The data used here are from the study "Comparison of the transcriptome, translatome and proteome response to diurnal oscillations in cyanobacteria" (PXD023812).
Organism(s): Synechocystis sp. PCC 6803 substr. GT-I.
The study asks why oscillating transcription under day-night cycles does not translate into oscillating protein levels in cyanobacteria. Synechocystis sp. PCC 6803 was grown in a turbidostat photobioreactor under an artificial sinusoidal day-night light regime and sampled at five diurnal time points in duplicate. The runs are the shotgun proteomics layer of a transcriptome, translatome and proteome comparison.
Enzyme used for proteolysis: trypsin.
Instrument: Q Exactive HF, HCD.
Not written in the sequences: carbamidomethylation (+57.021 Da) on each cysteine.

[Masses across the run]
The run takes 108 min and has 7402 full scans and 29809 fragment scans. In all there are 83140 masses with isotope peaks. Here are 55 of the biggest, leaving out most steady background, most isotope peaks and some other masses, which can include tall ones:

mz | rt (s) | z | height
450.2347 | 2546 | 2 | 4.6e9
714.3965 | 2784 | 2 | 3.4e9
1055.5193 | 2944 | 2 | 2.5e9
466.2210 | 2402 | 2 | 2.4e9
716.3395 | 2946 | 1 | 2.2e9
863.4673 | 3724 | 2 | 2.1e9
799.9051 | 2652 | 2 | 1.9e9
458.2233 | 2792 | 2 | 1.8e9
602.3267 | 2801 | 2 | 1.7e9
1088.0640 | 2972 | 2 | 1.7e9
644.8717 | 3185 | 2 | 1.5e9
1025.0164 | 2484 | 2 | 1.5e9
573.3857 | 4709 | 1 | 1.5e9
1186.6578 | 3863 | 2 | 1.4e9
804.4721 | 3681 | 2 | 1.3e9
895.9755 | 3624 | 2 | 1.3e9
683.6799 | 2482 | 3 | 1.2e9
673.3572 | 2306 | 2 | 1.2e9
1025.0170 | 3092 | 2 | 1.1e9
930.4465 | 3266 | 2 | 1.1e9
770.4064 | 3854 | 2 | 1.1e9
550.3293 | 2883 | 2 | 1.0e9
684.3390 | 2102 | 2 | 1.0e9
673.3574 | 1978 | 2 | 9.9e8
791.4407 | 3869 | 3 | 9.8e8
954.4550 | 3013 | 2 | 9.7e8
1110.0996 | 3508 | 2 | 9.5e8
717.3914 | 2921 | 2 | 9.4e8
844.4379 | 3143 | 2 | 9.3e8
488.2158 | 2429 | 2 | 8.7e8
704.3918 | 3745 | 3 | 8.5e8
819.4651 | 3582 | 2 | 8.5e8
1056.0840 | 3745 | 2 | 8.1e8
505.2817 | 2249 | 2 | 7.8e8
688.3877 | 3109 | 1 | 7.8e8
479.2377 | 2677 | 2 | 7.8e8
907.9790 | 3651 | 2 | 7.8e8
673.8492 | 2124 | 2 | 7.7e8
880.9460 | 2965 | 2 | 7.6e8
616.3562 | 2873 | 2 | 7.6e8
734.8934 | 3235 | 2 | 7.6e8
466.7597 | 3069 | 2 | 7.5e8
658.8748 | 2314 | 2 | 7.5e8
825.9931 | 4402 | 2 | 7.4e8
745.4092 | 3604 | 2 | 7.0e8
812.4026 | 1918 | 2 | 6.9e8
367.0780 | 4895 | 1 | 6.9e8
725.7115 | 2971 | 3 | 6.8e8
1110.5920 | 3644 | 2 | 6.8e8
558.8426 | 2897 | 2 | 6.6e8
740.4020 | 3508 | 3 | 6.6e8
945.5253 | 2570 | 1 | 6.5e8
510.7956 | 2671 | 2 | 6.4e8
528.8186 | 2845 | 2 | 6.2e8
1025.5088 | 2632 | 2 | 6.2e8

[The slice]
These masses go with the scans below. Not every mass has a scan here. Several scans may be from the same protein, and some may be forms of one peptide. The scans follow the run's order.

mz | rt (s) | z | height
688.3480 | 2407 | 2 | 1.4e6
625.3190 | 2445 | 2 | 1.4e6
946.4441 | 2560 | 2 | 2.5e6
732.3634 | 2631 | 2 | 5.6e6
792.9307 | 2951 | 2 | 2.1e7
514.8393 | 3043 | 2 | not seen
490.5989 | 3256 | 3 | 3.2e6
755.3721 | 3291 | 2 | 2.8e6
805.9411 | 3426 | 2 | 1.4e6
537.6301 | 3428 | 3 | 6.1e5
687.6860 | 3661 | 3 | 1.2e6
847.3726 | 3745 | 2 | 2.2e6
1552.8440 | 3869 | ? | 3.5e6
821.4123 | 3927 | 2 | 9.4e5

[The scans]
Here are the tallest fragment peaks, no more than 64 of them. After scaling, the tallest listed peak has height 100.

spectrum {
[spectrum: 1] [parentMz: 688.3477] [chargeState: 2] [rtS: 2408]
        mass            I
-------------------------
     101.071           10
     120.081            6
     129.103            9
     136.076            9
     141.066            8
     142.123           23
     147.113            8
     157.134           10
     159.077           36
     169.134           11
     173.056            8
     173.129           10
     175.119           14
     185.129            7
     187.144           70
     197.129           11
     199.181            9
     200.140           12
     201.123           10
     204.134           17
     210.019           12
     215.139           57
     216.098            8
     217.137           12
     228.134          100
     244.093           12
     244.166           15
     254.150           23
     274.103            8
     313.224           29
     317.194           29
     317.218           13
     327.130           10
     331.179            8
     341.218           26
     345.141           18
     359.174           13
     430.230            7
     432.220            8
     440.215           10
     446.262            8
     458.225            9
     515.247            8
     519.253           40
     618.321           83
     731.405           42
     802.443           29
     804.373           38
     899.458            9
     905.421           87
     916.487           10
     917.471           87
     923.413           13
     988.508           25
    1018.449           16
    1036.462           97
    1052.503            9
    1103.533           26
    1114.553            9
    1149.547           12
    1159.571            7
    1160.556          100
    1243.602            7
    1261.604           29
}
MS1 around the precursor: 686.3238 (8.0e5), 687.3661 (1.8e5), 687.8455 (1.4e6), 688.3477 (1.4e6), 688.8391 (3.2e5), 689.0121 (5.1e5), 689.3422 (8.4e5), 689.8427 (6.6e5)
Annotated peaks: {"147.113": "y1+ +K", "204.134": "y2+ +G", "317.218": "y3+ +L", "446.262": "y4+ +E", "228.134": "b3+ +GGL", "341.218": "b4+ +I", "129.103": "y1-H2O+", "1018.449": "y9-NH3+", "200.140": "a3+", "313.224": "a4+"}
Rank 1: GGLIMTNNEELGK
Estimated probability: 0.90
Also possible: n/a

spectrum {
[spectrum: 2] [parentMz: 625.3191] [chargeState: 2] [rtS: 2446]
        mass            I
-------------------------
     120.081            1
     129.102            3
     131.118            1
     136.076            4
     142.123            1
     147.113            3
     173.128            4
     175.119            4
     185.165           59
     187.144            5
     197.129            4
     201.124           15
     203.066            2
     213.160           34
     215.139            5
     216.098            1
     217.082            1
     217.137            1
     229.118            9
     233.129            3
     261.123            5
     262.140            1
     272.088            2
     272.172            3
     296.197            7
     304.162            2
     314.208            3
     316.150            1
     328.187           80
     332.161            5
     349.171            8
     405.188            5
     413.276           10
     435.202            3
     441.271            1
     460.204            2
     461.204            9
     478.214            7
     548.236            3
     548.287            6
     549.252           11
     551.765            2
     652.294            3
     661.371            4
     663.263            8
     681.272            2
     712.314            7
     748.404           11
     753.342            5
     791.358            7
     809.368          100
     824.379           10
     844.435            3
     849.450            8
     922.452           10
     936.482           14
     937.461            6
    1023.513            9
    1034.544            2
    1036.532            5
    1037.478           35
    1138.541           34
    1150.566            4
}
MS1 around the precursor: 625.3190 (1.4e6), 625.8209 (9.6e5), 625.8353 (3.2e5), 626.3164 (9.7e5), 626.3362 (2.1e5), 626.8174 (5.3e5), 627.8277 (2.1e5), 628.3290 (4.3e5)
Annotated peaks: {"147.113": "y1+ +K", "262.140": "y2+ +D", "349.171": "y3+ +S", "478.214": "y4+ +E", "549.252": "y5+ +A", "712.314": "y6+ +Y", "809.368": "y7+ +P", "405.188": "y7++", "922.452": "y8+ +I", "1037.478": "y9+ +D", "1150.566": "y10+ +L", "213.160": "b2+ +VL", "328.187": "b3+ +D", "441.271": "b4+ +I", "129.102": "y1-H2O+", "460.204": "y4-H2O+", "791.358": "y7-H2O+", "185.165": "a2+", "413.276": "a4+", "201.124": "internal-LD-CO", "203.066": "internal-SD", "217.082": "internal-ES", "229.118": "internal-LD", "233.129": "internal-PY-CO", "261.123": "internal-PY", "332.161": "internal-PYA", "461.204": "internal-PYAE", "548.236": "internal-PYAES", "663.263": "internal-PYAESD", "136.076": "Imm-Y"}
Rank 1: VLDIPYAESDK
Estimated probability: 0.99
Also possible: n/a

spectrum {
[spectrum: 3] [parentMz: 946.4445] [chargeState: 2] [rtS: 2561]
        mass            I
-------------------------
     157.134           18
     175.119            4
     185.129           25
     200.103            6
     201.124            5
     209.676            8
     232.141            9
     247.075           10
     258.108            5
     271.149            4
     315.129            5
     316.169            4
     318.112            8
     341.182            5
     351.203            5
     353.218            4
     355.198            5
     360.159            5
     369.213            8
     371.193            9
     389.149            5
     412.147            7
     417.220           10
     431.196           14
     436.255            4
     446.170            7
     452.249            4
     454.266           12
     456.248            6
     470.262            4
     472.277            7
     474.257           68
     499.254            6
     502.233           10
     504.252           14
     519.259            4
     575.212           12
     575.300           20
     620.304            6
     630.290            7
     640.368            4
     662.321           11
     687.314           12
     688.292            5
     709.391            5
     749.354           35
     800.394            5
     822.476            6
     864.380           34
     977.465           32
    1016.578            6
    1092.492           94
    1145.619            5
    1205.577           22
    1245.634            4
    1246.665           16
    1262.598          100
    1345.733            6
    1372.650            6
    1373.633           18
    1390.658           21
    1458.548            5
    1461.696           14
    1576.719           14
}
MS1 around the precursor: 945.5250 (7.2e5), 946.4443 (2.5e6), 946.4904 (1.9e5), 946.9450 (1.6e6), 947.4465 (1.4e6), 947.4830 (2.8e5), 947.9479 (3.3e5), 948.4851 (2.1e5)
Annotated peaks: nothing assigned
Rank 1: no reliable match

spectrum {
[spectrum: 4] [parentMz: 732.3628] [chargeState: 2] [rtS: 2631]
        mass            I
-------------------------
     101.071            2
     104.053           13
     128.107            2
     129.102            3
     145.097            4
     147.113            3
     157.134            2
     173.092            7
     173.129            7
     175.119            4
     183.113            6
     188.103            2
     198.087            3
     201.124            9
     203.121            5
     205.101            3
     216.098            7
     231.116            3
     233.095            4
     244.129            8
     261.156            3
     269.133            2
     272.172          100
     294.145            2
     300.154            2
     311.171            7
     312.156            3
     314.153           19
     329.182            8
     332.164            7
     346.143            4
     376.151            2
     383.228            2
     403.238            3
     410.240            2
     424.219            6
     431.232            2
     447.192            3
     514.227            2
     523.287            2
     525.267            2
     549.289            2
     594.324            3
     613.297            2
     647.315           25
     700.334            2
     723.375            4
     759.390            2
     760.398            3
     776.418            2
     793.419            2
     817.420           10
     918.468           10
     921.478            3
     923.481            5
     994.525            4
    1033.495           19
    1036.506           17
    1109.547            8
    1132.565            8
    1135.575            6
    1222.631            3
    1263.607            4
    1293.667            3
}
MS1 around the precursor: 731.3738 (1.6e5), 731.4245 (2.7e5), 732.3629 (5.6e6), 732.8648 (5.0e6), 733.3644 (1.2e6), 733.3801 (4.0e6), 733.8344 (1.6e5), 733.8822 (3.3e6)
Annotated peaks: {"175.119": "y1+ +R", "272.172": "y2+ +P", "760.398": "y6+", "918.468": "y8+ +TG", "1033.495": "y9+ +D", "1132.565": "y10+ +V", "1263.607": "y11+ +M", "201.124": "b2+ +VT", "332.164": "b3+ +M", "431.232": "b4+ +V", "817.420": "b8+", "183.113": "b2-H2O+", "314.153": "b3-H2O+", "173.129": "a2+", "403.238": "a4+", "203.121": "internal-MV-CO", "205.101": "internal-TM-CO", "231.116": "internal-MV", "233.095": "internal-TM", "346.143": "internal-MVD", "376.151": "internal-PYD", "447.192": "internal-TMVD", "104.053": "Imm-M"}
Rank 1: VTMVDTGLPYDPR
Estimated probability: 0.99
Also possible: n/a

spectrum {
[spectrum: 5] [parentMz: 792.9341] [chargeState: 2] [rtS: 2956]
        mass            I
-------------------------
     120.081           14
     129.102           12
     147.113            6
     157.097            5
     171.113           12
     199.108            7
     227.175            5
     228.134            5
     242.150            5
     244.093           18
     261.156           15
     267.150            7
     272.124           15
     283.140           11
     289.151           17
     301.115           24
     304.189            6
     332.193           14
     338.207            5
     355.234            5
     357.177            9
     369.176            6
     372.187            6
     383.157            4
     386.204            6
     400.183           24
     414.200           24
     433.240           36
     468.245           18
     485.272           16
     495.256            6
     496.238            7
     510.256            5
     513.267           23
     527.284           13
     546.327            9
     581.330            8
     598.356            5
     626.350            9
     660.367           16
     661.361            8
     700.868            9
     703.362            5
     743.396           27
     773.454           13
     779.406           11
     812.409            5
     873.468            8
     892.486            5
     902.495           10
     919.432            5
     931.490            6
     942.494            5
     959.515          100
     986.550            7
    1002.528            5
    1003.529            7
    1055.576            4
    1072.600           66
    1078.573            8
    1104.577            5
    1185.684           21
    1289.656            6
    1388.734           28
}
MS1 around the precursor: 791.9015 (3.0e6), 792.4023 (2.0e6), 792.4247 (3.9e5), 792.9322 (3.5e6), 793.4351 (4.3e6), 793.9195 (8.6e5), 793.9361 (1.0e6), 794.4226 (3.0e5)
Annotated peaks: {"147.113": "y1+ +K", "261.156": "y2+ +N", "332.193": "y3+ +A", "433.240": "y4+ +T", "546.327": "y5+ +I", "660.367": "y6+ +N", "773.454": "y7+ +I", "902.495": "y8+ +E", "959.515": "y9+ +G", "1072.600": "y10+ +L", "1185.684": "y11+ +L", "743.396": "y14++ +GDQ", "157.097": "b2+ +VG", "272.124": "b3+ +D", "400.183": "b4+ +Q", "513.267": "b5+ +L", "626.350": "b6+ +L", "812.409": "b8+ +GE", "942.494": "y9-NH3+", "1055.576": "y10-NH3+", "383.157": "b4-NH3+", "495.256": "b5-H2O+", "496.238": "b5-NH3+", "129.102": "a2+", "372.187": "a4+", "485.272": "a5+", "598.356": "a6+", "171.113": "internal-LG", "227.175": "internal-LL", "228.134": "internal-IN", "242.150": "internal-QL", "244.093": "internal-DQ", "301.115": "internal-GDQ", "355.234": "internal-QLL", "357.177": "internal-DQL", "414.200": "internal-GDQL"}
Rank 1: VGDQLLGEINITANK
Estimated probability: 0.99
Also possible: n/a
Further peaks fit a co-eluting peptide: TPPGGVWLGPSSIYR [z=2] - b2+ 199.108, y7+ 779.406, y8+ 892.486, y9+ 1078.573, y13+ 1388.734

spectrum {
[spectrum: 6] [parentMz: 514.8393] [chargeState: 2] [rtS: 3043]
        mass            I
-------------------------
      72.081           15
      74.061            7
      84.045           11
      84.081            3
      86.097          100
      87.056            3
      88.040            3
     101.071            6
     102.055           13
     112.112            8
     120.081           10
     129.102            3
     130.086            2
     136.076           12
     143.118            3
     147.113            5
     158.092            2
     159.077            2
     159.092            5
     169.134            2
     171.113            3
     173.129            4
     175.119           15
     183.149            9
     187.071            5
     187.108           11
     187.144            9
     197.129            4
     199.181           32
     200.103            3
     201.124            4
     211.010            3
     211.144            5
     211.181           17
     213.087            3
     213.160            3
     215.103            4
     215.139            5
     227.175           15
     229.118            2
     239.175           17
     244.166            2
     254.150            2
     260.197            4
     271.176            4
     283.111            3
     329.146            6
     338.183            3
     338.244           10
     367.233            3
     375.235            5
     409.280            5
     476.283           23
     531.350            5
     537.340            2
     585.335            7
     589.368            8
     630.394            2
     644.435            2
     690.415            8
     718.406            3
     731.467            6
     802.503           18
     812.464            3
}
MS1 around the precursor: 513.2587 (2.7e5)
Annotated peaks: {"147.113": "y1+ +K", "260.197": "y2+ +L", "531.350": "y5+ +GTL", "644.435": "y6+ +I", "731.467": "y7+ +S", "802.503": "y8+ +A", "227.175": "b2+ +IL", "129.102": "y1-H2O+", "130.086": "y1-NH3+", "367.233": "b4-H2O+", "537.340": "b6-H2O+", "199.181": "a2+", "74.061": "Imm-T", "84.081": "Imm-K-NH3", "86.097": "Imm-L/I"}
Rank 1: ILASIGTLLK
Estimated probability: 0.95
Also possible: n/a

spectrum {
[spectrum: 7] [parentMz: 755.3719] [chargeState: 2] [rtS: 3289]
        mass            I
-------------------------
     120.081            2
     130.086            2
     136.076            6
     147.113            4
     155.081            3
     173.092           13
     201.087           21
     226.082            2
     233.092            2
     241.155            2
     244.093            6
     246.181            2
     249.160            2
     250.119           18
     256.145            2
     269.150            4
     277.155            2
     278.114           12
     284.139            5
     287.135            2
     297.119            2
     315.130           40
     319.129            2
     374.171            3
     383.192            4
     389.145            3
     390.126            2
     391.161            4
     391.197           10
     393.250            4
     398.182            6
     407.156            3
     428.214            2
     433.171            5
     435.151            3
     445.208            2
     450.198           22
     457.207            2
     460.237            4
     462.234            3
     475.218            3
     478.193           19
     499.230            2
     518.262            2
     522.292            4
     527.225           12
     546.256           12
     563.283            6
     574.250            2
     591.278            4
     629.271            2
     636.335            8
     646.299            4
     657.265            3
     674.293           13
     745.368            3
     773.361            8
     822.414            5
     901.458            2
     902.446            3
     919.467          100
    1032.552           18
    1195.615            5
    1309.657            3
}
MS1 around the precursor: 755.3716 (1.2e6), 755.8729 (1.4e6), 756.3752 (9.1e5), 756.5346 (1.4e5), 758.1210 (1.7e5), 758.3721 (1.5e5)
Annotated peaks: {"147.113": "y1+ +K", "246.181": "y2+ +V", "393.250": "y3+ +F", "522.292": "y4+ +E", "636.335": "y5+ +N", "822.414": "y6+ +W", "919.467": "y7+ +P", "460.237": "y7++", "1032.552": "y8+ +L", "1195.615": "y9+ +Y", "1309.657": "y10+ +N", "201.087": "b2+ +AE", "315.130": "b3+ +N", "478.193": "b4+ +Y", "591.278": "b5+ +L", "130.086": "y1-NH3+", "901.458": "y7-H2O+", "902.446": "y7-NH3+", "297.119": "b3-H2O+", "574.250": "b5-NH3+", "173.092": "a2+", "287.135": "a3+", "450.198": "a4+", "563.283": "a5+", "226.082": "internal-EN-H2O", "244.093": "internal-EN", "249.160": "internal-YL-CO", "250.119": "internal-NY-CO", "256.145": "internal-PW-CO", "277.155": "internal-YL", "278.114": "internal-NY", "284.139": "internal-PW", "389.145": "internal-ENY-H2O", "391.161": "internal-NEF", "391.197": "internal-NYL", "398.182": "internal-PWN", "407.156": "internal-ENY", "527.225": "internal-PWNE", "674.293": "internal-PWNEF", "773.361": "internal-PWNEFV", "120.081": "Imm-F", "136.076": "Imm-Y"}
Rank 1: AENYLPWNEFVK
Estimated probability: 0.99
Also possible: n/a

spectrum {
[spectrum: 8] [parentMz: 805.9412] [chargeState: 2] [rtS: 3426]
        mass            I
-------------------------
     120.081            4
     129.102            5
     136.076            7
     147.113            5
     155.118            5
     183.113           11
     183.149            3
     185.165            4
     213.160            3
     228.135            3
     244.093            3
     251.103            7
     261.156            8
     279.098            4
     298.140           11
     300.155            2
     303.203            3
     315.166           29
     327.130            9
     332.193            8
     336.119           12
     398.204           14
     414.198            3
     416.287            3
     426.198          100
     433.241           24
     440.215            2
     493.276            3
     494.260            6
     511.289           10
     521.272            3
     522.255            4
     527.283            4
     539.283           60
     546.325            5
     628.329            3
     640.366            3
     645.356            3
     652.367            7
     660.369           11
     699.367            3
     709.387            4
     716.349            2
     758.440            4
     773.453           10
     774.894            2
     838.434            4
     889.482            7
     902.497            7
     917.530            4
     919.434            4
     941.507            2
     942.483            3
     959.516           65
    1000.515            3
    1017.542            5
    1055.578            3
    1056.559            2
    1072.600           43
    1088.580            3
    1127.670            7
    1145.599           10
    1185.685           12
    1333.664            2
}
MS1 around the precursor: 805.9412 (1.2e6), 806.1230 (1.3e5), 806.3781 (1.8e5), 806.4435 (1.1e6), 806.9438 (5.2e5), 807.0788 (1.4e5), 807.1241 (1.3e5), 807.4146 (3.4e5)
Relative to scan 5, this peptide measures about 26.01 Da heavier. Shared peaks include scan 5's y4+, y5+, y6+, y7+, y8+, y9+, y10+ and y11+. Shifted by that mass: that scan's b2+ to 183.113, b3+ to 298.140, b4+ to 426.198, b5+ to 539.283, b6+ to 652.367.
Annotated peaks: {"147.113": "y1+ +K", "261.156": "y2+ +N", "332.193": "y3+ +A", "433.241": "y4+ +T", "546.325": "y5+ +I", "660.369": "y6+ +N", "773.453": "y7+ +I", "902.497": "y8+ +E", "959.516": "y9+ +G", "1072.600": "y10+ +L", "1185.685": "y11+ +L", "183.113": "b2+ +[Delta:H(2)C(2)]-VG", "298.140": "b3+ +D", "426.198": "b4+ +Q", "539.283": "b5+ +L", "652.367": "b6+ +L", "709.387": "b7+ +G", "838.434": "b8+ +E", "129.102": "y1-H2O+", "315.166": "y3-NH3+", "941.507": "y9-H2O+", "942.483": "y9-NH3+", "1055.578": "y10-NH3+", "521.272": "b5-H2O+", "522.255": "b5-NH3+", "155.118": "a2+", "398.204": "a4+", "511.289": "a5+", "228.135": "internal-IN", "244.093": "internal-DQ", "300.155": "internal-LGE", "414.198": "internal-GDQL"}
Rank 1: [Delta:H(2)C(2)]-VGDQLLGEINITANK
Estimated probability: 0.85
Also possible: n/a

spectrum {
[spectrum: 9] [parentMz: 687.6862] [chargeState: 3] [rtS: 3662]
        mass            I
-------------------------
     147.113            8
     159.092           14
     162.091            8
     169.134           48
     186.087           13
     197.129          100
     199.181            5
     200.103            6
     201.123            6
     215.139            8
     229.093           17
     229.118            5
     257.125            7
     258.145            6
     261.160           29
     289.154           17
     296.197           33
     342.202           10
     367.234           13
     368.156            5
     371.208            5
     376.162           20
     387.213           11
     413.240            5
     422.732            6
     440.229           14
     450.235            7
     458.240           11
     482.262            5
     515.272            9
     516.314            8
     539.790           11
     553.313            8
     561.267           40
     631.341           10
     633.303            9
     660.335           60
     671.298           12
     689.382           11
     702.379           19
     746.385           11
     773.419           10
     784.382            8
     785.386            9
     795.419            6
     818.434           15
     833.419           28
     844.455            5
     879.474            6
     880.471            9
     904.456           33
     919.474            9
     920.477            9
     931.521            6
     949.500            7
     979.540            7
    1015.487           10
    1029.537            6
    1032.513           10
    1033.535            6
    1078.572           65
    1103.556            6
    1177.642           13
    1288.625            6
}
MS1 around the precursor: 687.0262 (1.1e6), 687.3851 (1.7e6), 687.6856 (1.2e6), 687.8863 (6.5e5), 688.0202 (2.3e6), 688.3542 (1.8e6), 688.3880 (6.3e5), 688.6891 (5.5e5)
Annotated peaks: {"147.113": "y1+ +K", "516.314": "y4+ +QLQ", "631.341": "y5+ +D", "702.379": "y6+ +A", "833.419": "y7+ +M", "904.456": "y8+ +A", "1032.513": "y9+ +Q", "1103.556": "y10+ +A", "1288.625": "y12+ +AN", "289.154": "b2+ +[Delta:H(2)C(2)]-VY", "561.267": "b5+ +SGQ", "660.335": "b6+ +V", "773.419": "b7+ +I", "844.455": "b8+ +A", "1029.537": "b10+ +NA", "258.145": "y2-NH3+", "1015.487": "y9-NH3+", "261.160": "a2+", "257.125": "internal-ANA"}
Rank 1: [Delta:H(2)C(2)]-VYSGQVIANAQAMADQLQK
Estimated probability: 0.85
Also possible: n/a

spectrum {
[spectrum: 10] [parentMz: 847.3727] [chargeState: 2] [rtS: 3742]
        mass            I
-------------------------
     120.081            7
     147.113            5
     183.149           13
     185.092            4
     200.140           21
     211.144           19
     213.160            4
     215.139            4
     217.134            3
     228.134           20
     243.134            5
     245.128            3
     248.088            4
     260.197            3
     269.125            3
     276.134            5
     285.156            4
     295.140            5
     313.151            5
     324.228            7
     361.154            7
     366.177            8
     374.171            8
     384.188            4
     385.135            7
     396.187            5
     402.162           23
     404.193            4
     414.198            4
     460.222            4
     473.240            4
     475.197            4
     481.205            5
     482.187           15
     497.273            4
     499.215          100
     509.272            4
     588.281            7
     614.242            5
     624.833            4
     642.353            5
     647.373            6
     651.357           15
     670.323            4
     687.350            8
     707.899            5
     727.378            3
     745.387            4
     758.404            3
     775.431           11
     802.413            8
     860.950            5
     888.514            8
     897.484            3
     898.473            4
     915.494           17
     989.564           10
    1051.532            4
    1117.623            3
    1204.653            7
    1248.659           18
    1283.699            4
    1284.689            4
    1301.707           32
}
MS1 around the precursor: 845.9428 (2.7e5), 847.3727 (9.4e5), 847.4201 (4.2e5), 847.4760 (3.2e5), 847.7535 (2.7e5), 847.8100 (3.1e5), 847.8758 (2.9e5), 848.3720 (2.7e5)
Annotated peaks: {"248.088": "y2+ +ND", "402.162": "y4+ +PG", "499.215": "y5+ +P", "614.242": "y6+ +D", "228.134": "b2+ +NI", "475.197": "b4+ +SC", "588.281": "b5+ +L", "687.350": "b6+ +V", "385.135": "y4-NH3+", "481.205": "y5-H2O+", "482.187": "y5-NH3+", "670.323": "b6-NH3+", "200.140": "a2+", "213.160": "internal-LV", "269.125": "internal-PGN", "361.154": "internal-ISC", "366.177": "internal-PPGN", "460.222": "internal-SCLV", "120.081": "Imm-F"}
Rank 1: NISCLVMNFDPPGND as its M+1 isotope
Estimated probability: 0.99
Also possible: n/a

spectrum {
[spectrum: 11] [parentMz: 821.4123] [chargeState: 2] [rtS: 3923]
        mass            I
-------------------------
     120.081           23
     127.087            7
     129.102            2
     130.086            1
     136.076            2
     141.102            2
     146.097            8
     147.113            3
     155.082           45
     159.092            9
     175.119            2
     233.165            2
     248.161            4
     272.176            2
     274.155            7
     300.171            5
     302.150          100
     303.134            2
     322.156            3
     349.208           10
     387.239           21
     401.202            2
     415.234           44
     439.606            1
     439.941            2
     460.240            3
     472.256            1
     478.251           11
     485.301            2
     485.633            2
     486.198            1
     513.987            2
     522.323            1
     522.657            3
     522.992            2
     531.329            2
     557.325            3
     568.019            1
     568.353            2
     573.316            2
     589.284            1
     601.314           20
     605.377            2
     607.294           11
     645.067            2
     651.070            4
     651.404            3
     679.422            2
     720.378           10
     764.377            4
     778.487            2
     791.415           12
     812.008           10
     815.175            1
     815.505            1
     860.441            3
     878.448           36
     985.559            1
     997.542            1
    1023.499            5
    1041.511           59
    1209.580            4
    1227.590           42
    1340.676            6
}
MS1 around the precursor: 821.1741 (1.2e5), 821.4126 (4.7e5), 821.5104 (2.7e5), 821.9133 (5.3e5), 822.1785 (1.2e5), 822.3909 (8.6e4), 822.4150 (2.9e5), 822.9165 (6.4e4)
Annotated peaks: nothing assigned
Rank 1: no confident match

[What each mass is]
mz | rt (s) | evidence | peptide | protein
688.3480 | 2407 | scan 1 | GGLIMTNNEELGK | glyA
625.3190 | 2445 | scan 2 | VLDIPYAESDK | dnaE-N
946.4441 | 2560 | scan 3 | no label | -
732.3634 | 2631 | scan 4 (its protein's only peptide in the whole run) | VTMVDTGLPYDPR | Slr1861 protein (P73611) (rests on one peptide)
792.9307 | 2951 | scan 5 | VGDQLLGEINITANK | glyA
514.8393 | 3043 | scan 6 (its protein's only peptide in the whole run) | ILASIGTLLK | Slr0302 protein (Q55906) (rests on one peptide)
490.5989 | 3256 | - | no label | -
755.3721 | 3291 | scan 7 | AENYLPWNEFVK | Slr6012 protein (Q6YRT3)
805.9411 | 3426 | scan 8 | [Delta:H(2)C(2)]-VGDQLLGEINITANK | glyA
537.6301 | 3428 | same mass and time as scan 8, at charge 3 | [Delta:H(2)C(2)]-VGDQLLGEINITANK | glyA
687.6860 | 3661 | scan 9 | [Delta:H(2)C(2)]-VYSGQVIANAQAMADQLQK | glyA
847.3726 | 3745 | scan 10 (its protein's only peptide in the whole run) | NISCLVMNFDPPGND as its M+1 isotope | Slr1861 protein (P73611) (rests on one peptide)
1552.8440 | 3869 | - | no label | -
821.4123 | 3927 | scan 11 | no label | -

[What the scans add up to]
- Scans 1, 5, 8 and 9: 3 peptides of Serine hydroxymethyltransferase (glyA, P77962). These scans cover residues 238-250, 286-304 and 332-346 of its 427 residues.
- Scans 4 and 10: 2 peptides of Slr1861 protein (slr1861, P73611). These scans cover residues 75-87 and 129-143 of its 143 residues.